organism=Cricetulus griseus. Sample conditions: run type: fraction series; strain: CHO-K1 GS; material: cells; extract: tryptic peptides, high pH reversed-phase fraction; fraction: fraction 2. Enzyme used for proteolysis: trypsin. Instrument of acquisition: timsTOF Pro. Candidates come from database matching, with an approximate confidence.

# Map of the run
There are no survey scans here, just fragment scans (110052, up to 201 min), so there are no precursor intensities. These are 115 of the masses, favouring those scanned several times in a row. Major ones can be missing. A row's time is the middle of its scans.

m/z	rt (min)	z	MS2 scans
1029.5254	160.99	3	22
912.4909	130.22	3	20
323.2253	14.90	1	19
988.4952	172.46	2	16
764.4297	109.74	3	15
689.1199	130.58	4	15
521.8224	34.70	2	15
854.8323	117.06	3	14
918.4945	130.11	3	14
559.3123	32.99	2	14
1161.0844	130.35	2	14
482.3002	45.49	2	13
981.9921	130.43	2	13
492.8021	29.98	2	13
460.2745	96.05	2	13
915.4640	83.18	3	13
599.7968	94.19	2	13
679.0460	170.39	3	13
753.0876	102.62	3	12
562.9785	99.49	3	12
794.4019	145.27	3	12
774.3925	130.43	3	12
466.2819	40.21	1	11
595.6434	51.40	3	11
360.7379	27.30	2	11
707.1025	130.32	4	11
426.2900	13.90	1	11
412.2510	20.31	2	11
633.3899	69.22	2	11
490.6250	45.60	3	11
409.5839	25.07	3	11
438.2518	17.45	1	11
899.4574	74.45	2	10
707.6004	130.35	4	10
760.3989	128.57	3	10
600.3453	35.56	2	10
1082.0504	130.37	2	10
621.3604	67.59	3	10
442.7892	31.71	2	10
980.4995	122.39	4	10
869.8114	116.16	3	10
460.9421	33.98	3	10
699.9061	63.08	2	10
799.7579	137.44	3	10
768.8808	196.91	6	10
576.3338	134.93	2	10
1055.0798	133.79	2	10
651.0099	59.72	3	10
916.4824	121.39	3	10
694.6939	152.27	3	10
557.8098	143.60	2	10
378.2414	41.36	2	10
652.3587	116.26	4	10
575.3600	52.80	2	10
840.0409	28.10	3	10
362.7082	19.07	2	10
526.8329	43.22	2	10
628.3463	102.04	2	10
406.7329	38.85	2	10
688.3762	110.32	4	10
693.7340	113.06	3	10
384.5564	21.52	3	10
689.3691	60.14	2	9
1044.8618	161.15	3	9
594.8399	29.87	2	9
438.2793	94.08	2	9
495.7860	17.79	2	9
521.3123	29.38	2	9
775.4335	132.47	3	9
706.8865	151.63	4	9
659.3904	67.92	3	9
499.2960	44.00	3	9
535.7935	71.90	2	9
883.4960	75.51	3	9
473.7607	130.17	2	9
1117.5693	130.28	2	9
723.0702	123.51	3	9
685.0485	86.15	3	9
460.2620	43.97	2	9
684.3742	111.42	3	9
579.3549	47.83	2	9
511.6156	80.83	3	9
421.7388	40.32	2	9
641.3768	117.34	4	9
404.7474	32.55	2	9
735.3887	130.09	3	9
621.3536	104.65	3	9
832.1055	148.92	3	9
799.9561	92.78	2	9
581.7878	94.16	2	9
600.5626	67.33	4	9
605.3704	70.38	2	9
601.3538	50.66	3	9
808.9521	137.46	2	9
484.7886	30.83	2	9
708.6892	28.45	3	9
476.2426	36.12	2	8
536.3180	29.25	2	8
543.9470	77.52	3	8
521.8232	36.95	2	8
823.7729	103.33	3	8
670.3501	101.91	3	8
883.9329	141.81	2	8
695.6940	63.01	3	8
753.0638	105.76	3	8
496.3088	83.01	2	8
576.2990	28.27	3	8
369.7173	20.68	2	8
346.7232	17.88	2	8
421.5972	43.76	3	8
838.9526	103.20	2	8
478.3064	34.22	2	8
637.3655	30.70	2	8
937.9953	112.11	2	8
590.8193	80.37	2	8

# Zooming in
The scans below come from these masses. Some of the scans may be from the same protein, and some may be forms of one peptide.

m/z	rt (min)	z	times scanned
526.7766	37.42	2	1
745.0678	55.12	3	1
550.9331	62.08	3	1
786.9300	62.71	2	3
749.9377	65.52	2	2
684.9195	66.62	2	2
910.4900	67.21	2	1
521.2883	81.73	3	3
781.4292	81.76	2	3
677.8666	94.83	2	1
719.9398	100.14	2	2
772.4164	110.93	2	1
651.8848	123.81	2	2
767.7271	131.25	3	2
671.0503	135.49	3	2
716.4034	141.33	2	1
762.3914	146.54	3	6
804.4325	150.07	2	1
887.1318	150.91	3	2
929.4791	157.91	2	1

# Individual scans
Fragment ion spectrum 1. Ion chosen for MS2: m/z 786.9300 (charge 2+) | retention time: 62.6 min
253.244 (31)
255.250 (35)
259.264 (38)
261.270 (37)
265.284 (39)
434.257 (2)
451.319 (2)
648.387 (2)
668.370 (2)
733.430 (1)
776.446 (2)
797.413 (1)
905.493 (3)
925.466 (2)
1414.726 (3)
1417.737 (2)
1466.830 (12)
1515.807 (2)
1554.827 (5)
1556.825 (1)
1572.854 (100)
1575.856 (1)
Annotated peaks: b1 (434.257) | y1 (451.319) | b3 (648.387) | y3 (668.370) | b4 (776.446) | y4 (797.413) | b5 (905.493) | y5 (925.466) | precursor (1572.854)
Proposed sequence: (tmtpro)-ETLQEGC(cam)K(tmtpro) (fairly high, 90%)

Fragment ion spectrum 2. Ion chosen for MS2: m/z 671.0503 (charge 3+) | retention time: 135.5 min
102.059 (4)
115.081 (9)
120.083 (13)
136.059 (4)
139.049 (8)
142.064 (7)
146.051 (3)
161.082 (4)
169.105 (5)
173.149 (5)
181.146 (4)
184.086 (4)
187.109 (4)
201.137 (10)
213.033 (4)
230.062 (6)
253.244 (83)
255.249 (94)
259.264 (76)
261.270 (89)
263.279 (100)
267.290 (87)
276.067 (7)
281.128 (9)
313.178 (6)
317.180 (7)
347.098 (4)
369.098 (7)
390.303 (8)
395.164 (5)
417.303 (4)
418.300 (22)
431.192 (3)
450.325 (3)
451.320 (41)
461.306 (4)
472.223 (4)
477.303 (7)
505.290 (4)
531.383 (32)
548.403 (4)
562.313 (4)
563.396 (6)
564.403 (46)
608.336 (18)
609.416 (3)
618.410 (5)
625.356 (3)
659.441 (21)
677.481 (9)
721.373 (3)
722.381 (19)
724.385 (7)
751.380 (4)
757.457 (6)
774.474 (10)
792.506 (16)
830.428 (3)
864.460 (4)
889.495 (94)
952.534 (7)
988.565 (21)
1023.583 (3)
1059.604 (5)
Annotated peaks: a1 (390.303) | b1 (418.300) | y1 (451.320) | b2 (531.383) | y2 (564.403) | b3 (659.441) | y3 (677.481) | b4 (774.474) | y4 (792.506) | b5 (889.495) | y5 (952.534) | b6 (988.565) | y6 (1023.583) | b7 (1059.604)
Proposed sequence: (tmtpro)-ILQDDVAC(cam)DIIK(tmtpro) (high, 99%)

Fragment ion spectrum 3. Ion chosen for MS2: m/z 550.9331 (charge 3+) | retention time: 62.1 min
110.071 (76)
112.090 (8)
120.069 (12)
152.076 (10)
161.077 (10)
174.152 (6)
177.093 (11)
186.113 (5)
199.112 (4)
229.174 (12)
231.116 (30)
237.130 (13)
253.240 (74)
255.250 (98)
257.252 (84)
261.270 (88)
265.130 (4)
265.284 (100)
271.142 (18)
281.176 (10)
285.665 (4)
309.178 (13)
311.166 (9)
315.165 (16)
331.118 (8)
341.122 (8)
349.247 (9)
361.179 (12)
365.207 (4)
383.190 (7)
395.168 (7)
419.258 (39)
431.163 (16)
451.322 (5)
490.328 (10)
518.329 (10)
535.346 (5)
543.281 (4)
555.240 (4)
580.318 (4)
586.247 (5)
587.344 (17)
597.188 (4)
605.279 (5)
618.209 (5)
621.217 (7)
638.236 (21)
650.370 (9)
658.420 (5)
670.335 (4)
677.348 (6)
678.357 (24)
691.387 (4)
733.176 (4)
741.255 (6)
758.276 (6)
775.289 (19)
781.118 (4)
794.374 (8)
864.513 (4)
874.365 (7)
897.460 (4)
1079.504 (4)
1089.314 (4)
Annotated peaks: imm H (110.071) | b1 (419.258) | a2 (490.328) | b2 (518.329) | y5-NH3 (621.217) | y5 (638.236) | a3 (650.370) | b3 (678.357) | y6-NH3 (758.276) | y6 (775.289) | y7 (874.365)
Proposed sequence: (tmtpro)-NVC(cam)VVHC(cam)MDGR (high, 98%)

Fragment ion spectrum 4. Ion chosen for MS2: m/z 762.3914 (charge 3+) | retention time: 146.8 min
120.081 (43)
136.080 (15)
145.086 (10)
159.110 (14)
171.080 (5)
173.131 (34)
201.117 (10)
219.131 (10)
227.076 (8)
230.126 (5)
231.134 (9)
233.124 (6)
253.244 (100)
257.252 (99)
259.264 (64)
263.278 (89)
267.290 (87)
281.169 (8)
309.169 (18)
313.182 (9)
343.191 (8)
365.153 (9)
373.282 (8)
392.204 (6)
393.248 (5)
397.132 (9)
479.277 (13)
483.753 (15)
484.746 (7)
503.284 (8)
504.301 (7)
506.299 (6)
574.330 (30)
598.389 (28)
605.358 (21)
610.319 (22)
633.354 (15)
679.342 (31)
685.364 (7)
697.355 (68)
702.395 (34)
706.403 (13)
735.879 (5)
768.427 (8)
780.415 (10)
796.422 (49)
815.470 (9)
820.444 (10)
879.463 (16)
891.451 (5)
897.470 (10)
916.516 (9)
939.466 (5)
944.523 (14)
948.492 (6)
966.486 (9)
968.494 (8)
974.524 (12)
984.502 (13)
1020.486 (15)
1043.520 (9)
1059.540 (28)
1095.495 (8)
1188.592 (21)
Annotated peaks: y6-NH3²⁺ (343.191) | b2 (479.277) | y4 (503.284) | y5 (574.330) | b3 (610.319) | b4-H2O (679.342) | y6-NH3 (685.364) | b4 (697.355) | y6 (702.395) | a5 (768.427) | b5 (796.422) | y7 (815.470) | b6-H2O (879.463) | b6 (897.470) | y8 (944.523) | b7-H2O (966.486) | b7 (984.502) | y9 (1059.540) | y10 (1188.592)
Proposed sequence: (tmtpro)-SSMSVTSLEDELQASIQR (high, 99%)

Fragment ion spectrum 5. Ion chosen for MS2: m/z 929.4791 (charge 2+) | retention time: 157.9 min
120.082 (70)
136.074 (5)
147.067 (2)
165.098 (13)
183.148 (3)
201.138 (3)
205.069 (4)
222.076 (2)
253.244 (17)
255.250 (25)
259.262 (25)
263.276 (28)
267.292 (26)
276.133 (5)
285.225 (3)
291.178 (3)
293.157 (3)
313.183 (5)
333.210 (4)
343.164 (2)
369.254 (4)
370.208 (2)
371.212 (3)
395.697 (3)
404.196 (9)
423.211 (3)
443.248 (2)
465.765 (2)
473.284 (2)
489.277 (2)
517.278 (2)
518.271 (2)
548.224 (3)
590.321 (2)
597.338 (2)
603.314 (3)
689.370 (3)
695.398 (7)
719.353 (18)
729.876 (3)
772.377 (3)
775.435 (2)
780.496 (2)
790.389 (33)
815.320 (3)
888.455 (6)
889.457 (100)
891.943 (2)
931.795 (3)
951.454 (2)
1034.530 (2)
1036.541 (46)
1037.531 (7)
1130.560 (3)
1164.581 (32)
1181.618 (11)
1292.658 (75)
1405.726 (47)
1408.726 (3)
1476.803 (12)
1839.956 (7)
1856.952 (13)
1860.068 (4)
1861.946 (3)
Annotated peaks: imm F (120.082) | imm Y (136.074) | internal FQ (276.133) | internal QQI (370.208) | internal FQQI (517.278) | b4 (719.353) | b5-H2O (772.377) | b5 (790.389) | b6 (889.457) | b8 (1164.581) | b10 (1405.726)
Proposed sequence: (tmtpro)-SPDDAVFQQIALSY (high, 99%)

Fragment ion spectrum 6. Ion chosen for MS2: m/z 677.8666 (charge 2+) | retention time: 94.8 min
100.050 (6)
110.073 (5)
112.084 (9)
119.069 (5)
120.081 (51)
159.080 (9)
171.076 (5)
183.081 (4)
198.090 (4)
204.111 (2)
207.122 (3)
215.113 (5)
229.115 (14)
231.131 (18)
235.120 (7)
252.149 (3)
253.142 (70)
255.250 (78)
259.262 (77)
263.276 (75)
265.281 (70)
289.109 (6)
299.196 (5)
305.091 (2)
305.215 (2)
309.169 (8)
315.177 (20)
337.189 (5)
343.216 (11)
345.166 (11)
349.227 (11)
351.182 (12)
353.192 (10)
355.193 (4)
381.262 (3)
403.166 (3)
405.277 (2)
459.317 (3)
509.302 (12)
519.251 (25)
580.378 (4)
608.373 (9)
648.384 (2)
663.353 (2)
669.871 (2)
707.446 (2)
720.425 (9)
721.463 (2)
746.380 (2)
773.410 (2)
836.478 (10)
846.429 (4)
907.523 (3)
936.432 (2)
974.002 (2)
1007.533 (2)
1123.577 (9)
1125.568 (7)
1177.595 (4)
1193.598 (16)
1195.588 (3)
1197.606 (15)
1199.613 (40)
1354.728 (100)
Annotated peaks: imm F (120.081) | y2-NH3 (215.113) | intact tag (305.215) | b2 (509.302) | y5 (519.251) | a3 (580.378) | b3 (608.373) | b4 (721.463) | b5 (836.478) | y8 (846.429) | b6 (907.523) | b8 (1123.577) | precursor (1354.728)
Proposed sequence: (tmtpro)-GFVLDATDGR (fairly high, 90%)

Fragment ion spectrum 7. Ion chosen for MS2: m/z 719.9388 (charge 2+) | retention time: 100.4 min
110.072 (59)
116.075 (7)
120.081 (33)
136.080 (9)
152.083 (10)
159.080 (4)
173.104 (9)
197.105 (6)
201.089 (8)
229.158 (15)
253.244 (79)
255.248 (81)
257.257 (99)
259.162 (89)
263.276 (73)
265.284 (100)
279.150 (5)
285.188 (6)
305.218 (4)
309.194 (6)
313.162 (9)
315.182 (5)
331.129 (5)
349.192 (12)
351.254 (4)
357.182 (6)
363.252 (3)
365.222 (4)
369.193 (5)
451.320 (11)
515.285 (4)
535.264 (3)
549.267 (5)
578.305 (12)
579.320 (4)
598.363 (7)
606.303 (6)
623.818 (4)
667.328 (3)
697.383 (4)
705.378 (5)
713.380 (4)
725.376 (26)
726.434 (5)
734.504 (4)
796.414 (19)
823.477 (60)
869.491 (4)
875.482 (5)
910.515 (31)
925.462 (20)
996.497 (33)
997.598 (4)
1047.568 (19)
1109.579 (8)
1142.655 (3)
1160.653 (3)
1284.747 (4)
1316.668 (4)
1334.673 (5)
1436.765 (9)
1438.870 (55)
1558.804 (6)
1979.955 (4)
Annotated peaks: y1 (451.320) | b2 (535.264) | a3 (578.305) | b3 (606.303) | b4 (705.378) | y4 (734.504) | b6 (875.482) | precursor (1438.870)
Proposed sequence: (tmtpro)-DDAVIGLK(tmtpro) (medium, 80%); (tmtpro)-AAEEIGIK(tmtpro) (very low, 10%)
More than one sequence is compatible with the scan.
Looks chimeric with: (tmtpro)-TDGFAEAIHSPQVAGVPR/3 at m/z 719.38, with y6 (598.363) | b4 (725.376) | b5 (796.414) | y8 (823.477) | y9 (910.515) | b6 (925.462) | b7 (996.497) | y10 (1047.568) | b8 (1109.579) | y11 (1160.653)

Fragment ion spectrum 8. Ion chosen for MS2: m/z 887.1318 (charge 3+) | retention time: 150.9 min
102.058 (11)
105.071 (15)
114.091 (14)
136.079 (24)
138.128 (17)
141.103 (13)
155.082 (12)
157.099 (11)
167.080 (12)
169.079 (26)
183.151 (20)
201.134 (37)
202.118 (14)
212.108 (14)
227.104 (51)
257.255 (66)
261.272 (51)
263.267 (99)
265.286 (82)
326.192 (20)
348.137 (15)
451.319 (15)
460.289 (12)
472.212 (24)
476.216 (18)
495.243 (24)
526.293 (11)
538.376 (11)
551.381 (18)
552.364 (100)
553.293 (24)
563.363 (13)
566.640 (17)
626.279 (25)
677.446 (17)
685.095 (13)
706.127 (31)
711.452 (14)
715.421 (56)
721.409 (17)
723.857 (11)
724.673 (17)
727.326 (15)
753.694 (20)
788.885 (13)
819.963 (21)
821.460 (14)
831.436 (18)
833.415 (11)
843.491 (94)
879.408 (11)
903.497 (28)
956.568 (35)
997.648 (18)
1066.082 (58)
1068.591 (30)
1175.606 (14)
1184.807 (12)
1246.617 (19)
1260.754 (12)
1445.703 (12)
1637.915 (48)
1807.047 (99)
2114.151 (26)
Annotated peaks: y1 (451.319) | y2 (552.364) | internal PLDNL (553.293) | b6 (626.279) | y3 (715.421) | y4 (843.491) | y13²⁺ (903.497) | y5 (956.568) | y16²⁺ (1066.082) | y6-NH3 (1068.591) | y11 (1637.915) | y16-NH3 (2114.151)
Proposed sequence: (ac)-SSPSQPEVPAPLDNLEIQYTK(tmtpro) (fairly high, 90%)

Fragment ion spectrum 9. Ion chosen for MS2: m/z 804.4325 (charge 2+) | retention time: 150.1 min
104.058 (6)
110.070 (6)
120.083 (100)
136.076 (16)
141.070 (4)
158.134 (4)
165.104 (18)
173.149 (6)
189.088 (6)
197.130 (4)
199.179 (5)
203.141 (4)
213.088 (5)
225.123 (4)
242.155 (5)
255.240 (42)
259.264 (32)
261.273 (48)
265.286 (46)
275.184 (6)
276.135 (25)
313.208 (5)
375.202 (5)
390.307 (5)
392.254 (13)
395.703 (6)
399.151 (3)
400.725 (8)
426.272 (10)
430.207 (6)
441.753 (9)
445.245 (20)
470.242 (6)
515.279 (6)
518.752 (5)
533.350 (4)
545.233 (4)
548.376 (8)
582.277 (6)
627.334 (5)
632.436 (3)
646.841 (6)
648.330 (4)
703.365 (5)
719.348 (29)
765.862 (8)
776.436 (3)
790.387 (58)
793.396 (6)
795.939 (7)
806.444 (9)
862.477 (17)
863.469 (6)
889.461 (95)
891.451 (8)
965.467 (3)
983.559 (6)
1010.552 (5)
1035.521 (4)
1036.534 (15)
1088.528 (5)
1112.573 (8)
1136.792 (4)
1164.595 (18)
Compared with scan 5, the neutral mass is about 250.09 Da lighter. Recurring here: that scan's b4, b5, b6 and b8.
Annotated peaks: imm F (120.083) | y2 (203.141) | internal VFQ (375.202) | b1 (392.254) | internal PDDA (399.151) | y4-H2O (426.272) | b4 (719.348) | b5 (790.387) | precursor-NH3²⁺ (795.939) | b6 (889.461) | b7 (1036.534) | b8 (1164.595)
Proposed sequence: (tmtpro)-SPDDAVFQQIAL (high, 99%)

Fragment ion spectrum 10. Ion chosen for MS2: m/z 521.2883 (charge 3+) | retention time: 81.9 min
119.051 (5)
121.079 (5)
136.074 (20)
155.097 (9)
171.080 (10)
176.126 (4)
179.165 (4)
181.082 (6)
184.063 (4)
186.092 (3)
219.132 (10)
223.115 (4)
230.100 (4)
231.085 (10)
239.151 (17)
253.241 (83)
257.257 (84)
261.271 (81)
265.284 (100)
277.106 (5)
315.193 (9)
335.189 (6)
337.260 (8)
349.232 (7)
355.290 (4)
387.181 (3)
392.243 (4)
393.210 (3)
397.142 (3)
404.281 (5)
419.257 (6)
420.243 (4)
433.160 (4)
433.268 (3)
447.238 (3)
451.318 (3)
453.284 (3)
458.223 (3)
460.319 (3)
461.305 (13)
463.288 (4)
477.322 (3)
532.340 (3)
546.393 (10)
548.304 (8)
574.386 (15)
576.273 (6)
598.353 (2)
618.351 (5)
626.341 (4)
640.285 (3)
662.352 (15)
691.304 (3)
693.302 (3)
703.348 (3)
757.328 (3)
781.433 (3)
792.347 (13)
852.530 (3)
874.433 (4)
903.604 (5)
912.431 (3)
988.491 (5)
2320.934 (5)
Annotated peaks: b1 (404.281) | y4 (447.238) | b2 (461.305) | a3 (546.393) | b3 (574.386) | y5 (576.273) | y6 (691.304) | precursor²⁺ (781.433) | y7 (792.347)
Proposed sequence: (tmtpro)-VGIPVTDENGTR (fairly high, 90%)

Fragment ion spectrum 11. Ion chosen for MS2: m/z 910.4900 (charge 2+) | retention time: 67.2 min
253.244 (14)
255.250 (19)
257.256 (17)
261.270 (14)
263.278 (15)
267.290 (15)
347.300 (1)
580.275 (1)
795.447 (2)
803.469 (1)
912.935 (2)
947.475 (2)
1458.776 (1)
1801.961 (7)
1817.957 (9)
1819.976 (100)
Annotated peaks: b6 (947.475) | precursor (1819.976)
Proposed sequence: (tmtpro)-DNEQGVATYSK(tmtpro) (low, 60%)

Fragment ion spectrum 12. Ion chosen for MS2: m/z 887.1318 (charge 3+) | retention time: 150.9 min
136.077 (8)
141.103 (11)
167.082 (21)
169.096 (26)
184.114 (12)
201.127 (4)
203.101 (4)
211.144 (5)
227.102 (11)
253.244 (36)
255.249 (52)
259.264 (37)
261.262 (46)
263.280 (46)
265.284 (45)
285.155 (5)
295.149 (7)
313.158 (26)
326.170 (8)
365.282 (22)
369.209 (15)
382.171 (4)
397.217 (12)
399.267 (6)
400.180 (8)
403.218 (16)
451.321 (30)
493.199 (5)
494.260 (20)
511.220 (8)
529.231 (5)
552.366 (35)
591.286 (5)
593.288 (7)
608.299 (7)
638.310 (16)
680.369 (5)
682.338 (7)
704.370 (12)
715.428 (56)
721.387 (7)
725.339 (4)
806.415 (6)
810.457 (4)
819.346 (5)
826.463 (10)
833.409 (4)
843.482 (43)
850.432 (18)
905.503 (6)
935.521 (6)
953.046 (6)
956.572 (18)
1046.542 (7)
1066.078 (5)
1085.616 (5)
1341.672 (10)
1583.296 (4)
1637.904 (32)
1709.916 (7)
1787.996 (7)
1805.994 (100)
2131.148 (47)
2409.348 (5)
The same precursor as scan 8 and at about the same time. Shared peaks include that scan's y1, y2, y3, y4, y5, y11 and y16²⁺.
Annotated peaks: imm Y (136.077) | internal PEV (326.170) | internal SPSQ (400.180) | y1 (451.321) | internal PEVPA (494.260) | b5-H2O (511.220) | b5 (529.231) | y2 (552.366) | internal PAPLDN (608.299) | internal PSQPEV (638.310) | internal PLDNLE (682.338) | y3 (715.428) | y11-H2O²⁺ (810.457) | y4-NH3 (826.463) | y4 (843.482) | y14²⁺ (953.046) | y5 (956.572) | y16²⁺ (1066.078) | y6 (1085.616) | y11 (1637.904) | y13-H2O (1787.996) | y13 (1805.994) | y16 (2131.148)
Proposed sequence: (ac)-SSPSQPEVPAPLDNLEIQYTK(tmtpro) (high, 99%)

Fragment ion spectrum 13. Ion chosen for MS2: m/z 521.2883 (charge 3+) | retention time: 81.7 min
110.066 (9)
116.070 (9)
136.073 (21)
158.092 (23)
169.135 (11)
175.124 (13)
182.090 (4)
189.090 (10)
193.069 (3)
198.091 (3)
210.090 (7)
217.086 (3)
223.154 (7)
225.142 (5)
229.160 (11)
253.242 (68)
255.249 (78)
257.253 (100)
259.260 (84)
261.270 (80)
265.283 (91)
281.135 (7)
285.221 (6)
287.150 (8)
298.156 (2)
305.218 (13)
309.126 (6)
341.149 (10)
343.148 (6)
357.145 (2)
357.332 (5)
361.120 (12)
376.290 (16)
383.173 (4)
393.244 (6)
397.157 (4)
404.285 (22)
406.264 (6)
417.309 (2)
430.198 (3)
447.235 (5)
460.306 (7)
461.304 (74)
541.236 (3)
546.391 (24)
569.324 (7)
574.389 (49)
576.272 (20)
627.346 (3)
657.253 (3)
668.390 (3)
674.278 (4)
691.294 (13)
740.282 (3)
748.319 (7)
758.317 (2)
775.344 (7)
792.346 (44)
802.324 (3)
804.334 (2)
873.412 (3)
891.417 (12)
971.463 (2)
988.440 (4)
The same precursor as scan 10 and at about the same time. Recurring here: that scan's b1, b2, b3, y4, y5, y6 and y7.
Annotated peaks: y1-NH3 (158.092) | a1 (376.290) | b1 (404.285) | y4-NH3 (430.198) | y4 (447.235) | b2 (461.304) | a3 (546.391) | b3 (574.389) | y5 (576.272) | y6-NH3 (674.278) | y6 (691.294) | y7 (792.346) | y8-H2O (873.412) | y8 (891.417)
Proposed sequence: (tmtpro)-VGIPVTDENGTR (high, 99%)

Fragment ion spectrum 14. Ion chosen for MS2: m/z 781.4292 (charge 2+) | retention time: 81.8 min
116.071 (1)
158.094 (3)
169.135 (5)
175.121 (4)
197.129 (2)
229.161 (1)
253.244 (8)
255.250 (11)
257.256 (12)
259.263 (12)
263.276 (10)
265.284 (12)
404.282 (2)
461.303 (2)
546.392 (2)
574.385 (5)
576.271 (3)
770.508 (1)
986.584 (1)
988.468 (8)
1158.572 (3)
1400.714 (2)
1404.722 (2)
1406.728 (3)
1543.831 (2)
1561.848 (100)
The same neutral mass as scan 10, at another charge and at about the same time. Shared peaks include that scan's b1, b2, b3 and y5.
Annotated peaks: y1-NH3 (158.094) | y1 (175.121) | b1 (404.282) | b2 (461.303) | a3 (546.392) | b3 (574.385) | y5 (576.271) | b5 (770.508) | b7 (986.584) | y9 (988.468) | y11 (1158.572) | precursor (1561.848)
Proposed sequence: (tmtpro)-VGIPVTDENGTR (fairly high, 90%)

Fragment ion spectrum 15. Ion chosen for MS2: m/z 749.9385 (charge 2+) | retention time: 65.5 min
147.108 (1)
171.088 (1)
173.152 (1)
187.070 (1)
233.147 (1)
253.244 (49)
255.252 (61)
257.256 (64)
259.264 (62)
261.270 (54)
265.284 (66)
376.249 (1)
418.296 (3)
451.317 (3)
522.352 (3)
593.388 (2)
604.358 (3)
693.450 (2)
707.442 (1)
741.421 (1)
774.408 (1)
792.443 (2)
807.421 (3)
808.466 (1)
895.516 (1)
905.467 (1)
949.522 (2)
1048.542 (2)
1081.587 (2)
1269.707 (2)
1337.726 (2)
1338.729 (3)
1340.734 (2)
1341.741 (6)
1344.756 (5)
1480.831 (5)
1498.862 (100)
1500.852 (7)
Annotated peaks: b1 (418.296) | y1 (451.317) | y2 (522.352) | y3 (593.388) | b3 (604.358) | y4 (707.442) | precursor-NH3²⁺ (741.421) | b5 (792.443) | y5 (808.466) | y6 (895.516) | b8 (1048.542) | y8 (1081.587) | precursor (1498.862)
Proposed sequence: (tmtpro)-LGESTNAAK(tmtpro) (fairly high, 90%)

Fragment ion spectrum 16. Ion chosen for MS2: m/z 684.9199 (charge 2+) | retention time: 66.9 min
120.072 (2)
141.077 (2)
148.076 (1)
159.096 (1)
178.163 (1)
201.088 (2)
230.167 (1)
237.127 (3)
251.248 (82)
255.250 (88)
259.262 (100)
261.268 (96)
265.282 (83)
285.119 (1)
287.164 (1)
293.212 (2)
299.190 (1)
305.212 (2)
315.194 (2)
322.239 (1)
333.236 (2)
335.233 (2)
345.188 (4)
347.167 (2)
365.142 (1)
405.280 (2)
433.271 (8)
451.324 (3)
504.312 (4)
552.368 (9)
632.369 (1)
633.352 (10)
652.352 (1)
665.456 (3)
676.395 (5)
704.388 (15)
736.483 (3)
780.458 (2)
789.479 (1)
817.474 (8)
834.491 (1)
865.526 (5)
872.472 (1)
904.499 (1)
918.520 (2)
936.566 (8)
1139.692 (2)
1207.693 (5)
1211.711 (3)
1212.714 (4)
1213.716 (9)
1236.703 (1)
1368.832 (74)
Annotated peaks: intact tag (305.212) | a1 (405.280) | b1 (433.271) | y1 (451.324) | b2 (504.312) | y2 (552.368) | b3 (633.352) | y3 (665.456) | precursor-NH3²⁺ (676.395) | b4 (704.388) | y4 (736.483) | a5 (789.479) | b5 (817.474) | y5 (865.526) | b6 (918.520) | y6 (936.566) | precursor (1368.832)
Proposed sequence: (tmtpro)-QAEALTK(tmtpro) (fairly high, 90%)

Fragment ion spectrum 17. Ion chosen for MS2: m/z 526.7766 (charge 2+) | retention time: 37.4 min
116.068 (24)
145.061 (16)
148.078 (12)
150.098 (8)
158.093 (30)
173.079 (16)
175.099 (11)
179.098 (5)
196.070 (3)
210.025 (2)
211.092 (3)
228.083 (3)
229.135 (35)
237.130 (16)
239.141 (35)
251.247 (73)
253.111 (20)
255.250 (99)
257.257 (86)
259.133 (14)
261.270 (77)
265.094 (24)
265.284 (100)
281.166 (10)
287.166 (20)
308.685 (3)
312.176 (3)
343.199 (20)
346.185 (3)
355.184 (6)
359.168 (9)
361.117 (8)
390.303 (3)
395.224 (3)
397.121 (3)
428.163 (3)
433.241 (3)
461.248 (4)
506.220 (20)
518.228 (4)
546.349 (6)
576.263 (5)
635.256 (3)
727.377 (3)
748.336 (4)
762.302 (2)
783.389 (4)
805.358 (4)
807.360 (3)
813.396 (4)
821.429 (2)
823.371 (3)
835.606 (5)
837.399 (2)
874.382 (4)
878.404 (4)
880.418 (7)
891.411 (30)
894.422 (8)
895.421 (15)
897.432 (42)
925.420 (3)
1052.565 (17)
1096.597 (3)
Annotated peaks: y1-NH3 (158.093) | y4 (346.185) | a1 (390.303) | y5 (506.220) | y6 (635.256) | b5 (821.429)
Proposed sequence: (tmtpro)-LEC(cam)GGGR (medium, 70%)

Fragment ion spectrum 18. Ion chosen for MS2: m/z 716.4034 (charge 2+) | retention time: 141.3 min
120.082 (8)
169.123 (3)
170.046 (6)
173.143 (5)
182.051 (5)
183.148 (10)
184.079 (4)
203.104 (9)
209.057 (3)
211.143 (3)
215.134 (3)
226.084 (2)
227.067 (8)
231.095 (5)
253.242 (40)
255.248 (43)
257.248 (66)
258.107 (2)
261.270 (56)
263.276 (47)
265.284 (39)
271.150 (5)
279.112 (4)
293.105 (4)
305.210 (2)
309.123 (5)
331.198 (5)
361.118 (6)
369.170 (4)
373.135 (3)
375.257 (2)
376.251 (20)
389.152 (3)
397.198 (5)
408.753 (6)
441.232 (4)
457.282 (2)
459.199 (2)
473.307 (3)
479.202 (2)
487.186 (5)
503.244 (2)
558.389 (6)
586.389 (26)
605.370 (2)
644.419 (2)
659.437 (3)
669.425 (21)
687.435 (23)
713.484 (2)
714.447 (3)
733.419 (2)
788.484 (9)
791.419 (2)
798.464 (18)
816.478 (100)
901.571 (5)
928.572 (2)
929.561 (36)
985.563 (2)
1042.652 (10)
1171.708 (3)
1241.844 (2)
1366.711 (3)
Annotated peaks: y3-NH3 (373.135) | b1 (376.251) | internal PITE (441.232) | b2 (473.307) | y4 (503.244) | a3 (558.389) | b3 (586.389) | a4 (659.437) | b4-H2O (669.425) | b4 (687.435) | a5 (788.484) | b5-H2O (798.464) | b5 (816.478) | a6 (901.571) | b6 (929.561) | b7 (1042.652)
Proposed sequence: (tmtpro)-APITELLEQN (high, 99%)

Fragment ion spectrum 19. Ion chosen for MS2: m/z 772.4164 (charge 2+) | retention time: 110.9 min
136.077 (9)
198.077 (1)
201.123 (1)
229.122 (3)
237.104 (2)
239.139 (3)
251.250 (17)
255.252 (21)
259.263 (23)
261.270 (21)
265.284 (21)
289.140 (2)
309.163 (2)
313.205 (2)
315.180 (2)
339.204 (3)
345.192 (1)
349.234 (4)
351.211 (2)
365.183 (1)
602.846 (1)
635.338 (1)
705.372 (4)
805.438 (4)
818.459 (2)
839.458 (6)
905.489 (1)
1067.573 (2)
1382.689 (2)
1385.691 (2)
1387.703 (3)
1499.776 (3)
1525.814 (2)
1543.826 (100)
Annotated peaks: imm Y (136.077) | y3-H2O (345.192) | b4 (705.372) | b5 (818.459) | y7 (839.458) | b6 (905.489) | y9 (1067.573) | precursor (1543.826)
Proposed sequence: (tmtpro)-GDLDISYITSR (medium, 80%)

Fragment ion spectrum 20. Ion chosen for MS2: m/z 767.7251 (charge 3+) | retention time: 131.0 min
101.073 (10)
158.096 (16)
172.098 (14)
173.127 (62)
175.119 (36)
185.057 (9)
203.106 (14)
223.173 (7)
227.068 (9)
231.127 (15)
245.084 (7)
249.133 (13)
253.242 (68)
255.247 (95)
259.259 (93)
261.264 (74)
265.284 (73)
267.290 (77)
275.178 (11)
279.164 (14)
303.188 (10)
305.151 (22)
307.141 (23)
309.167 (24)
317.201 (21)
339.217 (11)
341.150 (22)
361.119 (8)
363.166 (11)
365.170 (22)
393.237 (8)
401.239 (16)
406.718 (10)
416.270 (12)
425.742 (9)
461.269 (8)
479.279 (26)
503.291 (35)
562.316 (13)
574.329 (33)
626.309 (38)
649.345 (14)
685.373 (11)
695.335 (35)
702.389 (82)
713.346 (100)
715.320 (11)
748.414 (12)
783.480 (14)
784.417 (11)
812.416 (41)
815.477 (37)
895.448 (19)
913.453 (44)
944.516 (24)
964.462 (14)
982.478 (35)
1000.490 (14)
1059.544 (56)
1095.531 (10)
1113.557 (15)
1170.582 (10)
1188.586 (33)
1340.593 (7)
Against scan 4, this peptide measures about 16.00 Da heavier. Shared peaks include that scan's b2, y4, y5, y6, y7, y8, y9 and y10. Moved by the same mass: scan 4's b3 to 626.309, b4 to 713.346, b5 to 812.416, b6 to 913.453, b7 to 1000.490.
Annotated peaks: y1 (175.119) | internal VTSL (401.239) | b2-H2O (461.269) | b2 (479.279) | y4 (503.291) | b3-CH4SO (562.316) | y5 (574.329) | b3 (626.309) | b4-CH4SO (649.345) | b4-H2O (695.335) | y6 (702.389) | b4 (713.346) | b5-CH4SO (748.414) | a5 (784.417) | b5 (812.416) | y7 (815.477) | b6-H2O (895.448) | b6 (913.453) | y8 (944.516) | b7-H2O (982.478) | b7 (1000.490) | y9 (1059.544) | y10-H2O (1170.582) | y10 (1188.586)
Proposed sequence: (tmtpro)-SSM(ox)SVTSLEDELQASIQR (high, 99%)

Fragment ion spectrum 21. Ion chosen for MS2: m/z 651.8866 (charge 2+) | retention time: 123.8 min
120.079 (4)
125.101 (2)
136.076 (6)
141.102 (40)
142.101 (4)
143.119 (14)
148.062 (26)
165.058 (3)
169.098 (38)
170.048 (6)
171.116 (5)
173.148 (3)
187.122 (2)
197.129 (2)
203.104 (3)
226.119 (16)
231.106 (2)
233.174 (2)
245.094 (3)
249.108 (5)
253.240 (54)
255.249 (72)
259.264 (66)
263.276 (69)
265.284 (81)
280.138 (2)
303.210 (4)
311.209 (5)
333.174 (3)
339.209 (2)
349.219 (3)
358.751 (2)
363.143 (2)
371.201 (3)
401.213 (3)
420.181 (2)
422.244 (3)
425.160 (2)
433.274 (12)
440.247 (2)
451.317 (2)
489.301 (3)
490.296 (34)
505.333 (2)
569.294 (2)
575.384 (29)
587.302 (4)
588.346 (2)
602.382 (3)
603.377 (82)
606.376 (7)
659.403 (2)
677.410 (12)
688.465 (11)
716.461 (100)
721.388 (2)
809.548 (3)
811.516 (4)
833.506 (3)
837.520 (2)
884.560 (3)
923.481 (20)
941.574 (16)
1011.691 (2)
Annotated peaks: y1 (148.062) | internal PAG (226.119) | y2 (249.108) | b1 (433.274) | internal PAGLT (440.247) | b2 (490.296) | y6-H2O (569.294) | a3 (575.384) | y6 (587.302) | b3 (603.377) | a4 (688.465) | b4 (716.461) | b6 (884.560) | b7 (941.574)
Proposed sequence: (tmtpro)-QGIIPAGLTE (fairly high, 90%)

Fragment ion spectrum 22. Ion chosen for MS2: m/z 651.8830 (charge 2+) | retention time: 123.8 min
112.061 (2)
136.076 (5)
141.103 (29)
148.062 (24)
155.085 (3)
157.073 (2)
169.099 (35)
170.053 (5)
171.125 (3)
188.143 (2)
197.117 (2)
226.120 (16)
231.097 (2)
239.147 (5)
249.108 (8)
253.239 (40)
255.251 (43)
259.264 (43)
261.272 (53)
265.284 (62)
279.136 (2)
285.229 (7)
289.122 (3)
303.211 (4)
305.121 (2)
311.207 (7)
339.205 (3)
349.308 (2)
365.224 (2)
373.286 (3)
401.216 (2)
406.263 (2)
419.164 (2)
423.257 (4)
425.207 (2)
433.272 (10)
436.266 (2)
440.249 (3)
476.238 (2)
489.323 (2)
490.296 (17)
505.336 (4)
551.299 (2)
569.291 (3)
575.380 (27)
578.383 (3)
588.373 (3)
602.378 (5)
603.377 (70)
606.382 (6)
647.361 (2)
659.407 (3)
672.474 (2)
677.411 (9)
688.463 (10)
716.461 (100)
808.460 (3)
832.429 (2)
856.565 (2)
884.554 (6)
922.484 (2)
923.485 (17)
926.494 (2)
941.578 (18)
Same precursor as scan 21 and at about the same time. Shared peaks include that scan's b1, b2, b3, b4, b6, b7, y1 and y2.
Annotated peaks: y1 (148.062) | internal PAG (226.120) | y2-H2O (231.097) | y2 (249.108) | internal IPAG (339.205) | b1 (433.272) | internal PAGLT (440.249) | b2 (490.296) | y6-H2O (569.291) | a3 (575.380) | b3 (603.377) | a4 (688.463) | b4 (716.461) | b6 (884.554) | b7 (941.578)
Proposed sequence: (tmtpro)-QGIIPAGLTE (high, 99%)

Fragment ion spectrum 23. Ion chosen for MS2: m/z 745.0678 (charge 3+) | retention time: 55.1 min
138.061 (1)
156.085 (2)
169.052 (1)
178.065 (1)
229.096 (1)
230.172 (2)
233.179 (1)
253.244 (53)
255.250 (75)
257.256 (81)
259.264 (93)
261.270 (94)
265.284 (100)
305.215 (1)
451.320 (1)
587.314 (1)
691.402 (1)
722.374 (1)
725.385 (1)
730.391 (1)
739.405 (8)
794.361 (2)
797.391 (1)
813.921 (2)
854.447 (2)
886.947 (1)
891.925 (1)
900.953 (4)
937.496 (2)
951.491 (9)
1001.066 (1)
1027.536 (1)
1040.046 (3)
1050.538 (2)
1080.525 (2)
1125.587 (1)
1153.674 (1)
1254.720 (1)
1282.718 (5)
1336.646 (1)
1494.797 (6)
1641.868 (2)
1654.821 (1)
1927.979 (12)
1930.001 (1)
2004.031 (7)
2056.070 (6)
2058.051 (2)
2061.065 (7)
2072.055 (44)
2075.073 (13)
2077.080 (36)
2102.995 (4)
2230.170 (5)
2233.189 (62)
Annotated peaks: intact tag (305.215) | y1 (451.320) | y3-NH3 (722.374) | y3 (739.405) | y4 (854.447) | y5 (951.491) | y6 (1080.525) | b5 (1153.674) | a6 (1254.720) | b6 (1282.718) | b8 (1494.797) | y8 (1641.868) | b9 (1654.821) | precursor (2233.189)
Proposed sequence: (tmtpro)-GTEK(tmtpro)EEPDC(cam)QK(tmtpro) (fairly high, 90%)

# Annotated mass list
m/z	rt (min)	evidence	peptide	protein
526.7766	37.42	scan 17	(tmtpro)-LEC(cam)GGGR (uncertain)	aldehyde dehydrogenase (NAD(+)) (A0A9J7FLM2), if the peptide is right
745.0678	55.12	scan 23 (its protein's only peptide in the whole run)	(tmtpro)-GTEK(tmtpro)EEPDC(cam)QK(tmtpro)	Acbd4 (rests on one peptide)
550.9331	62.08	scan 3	(tmtpro)-NVC(cam)VVHC(cam)MDGR	Gak
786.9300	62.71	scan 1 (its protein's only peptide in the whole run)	(tmtpro)-ETLQEGC(cam)K(tmtpro)	Ttc33 (rests on one peptide)
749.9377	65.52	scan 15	(tmtpro)-LGESTNAAK(tmtpro)	Sideroflexin-1 (A0A061ICT4)
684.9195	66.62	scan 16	(tmtpro)-QAEALTK(tmtpro)	KRR1 small subunit processome component homolog (G3HEK2)
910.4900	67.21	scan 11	(tmtpro)-DNEQGVATYSK(tmtpro) (uncertain)	Carboxypeptidase D (A0A8C2QK35), if the peptide is right
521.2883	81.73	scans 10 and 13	(tmtpro)-VGIPVTDENGTR	Sideroflexin-1 (A0A061ICT4)
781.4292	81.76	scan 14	(tmtpro)-VGIPVTDENGTR	Sideroflexin-1 (A0A061ICT4)
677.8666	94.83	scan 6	(tmtpro)-GFVLDATDGR	Carboxypeptidase D (A0A8C2QK35)
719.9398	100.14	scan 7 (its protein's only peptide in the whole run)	(tmtpro)-DDAVIGLK(tmtpro) (uncertain)	Coq2, if the peptide is right (rests on one peptide)
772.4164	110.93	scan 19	(tmtpro)-GDLDISYITSR (uncertain)	Gak, if the peptide is right
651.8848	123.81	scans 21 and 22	(tmtpro)-QGIIPAGLTE	Sideroflexin-1 (A0A061ICT4)
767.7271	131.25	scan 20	(tmtpro)-SSM(ox)SVTSLEDELQASIQR	Sideroflexin-1 (A0A061ICT4)
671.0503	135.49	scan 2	(tmtpro)-ILQDDVAC(cam)DIIK(tmtpro)	KRR1 small subunit processome component homolog (G3HEK2)
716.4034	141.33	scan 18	(tmtpro)-APITELLEQN	Gak
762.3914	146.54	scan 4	(tmtpro)-SSMSVTSLEDELQASIQR	Sideroflexin-1 (A0A061ICT4)
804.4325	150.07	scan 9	(tmtpro)-SPDDAVFQQIAL	Carboxypeptidase D (A0A8C2QK35)
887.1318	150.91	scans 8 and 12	(ac)-SSPSQPEVPAPLDNLEIQYTK(tmtpro)	aldehyde dehydrogenase (NAD(+)) (A0A9J7FLM2)
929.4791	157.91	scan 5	(tmtpro)-SPDDAVFQQIALSY	Carboxypeptidase D (A0A8C2QK35)

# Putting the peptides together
- Scans 2 and 16: 2 peptides of KRR1 small subunit processome component homolog (I79_008989, G3HEK2). These scans cover residues 135-146 and 306-312 of its 711 residues.
- Scans 3 and 18: 2 peptides of Cyclin-G-associated kinase (Gak, A0A8C2MB66). These scans cover residues 326-335 and 502-512 of its 1307 residues. Scan 19 may belong here too.
- Scans 4, 10, 13, 14, 15, 20, 21 and 22: 4 peptides of Sideroflexin-1 (H671_3g8534, A0A061ICT4). These scans cover residues 293-302, 440-460 and 528-545 of its 559 residues.
- Scans 5, 6 and 9: 3 peptides of Carboxypeptidase D (A0A8C2QK35). These scans cover residues 693-706 and 798-807 of its 1378 residues. Scan 11 may belong here too.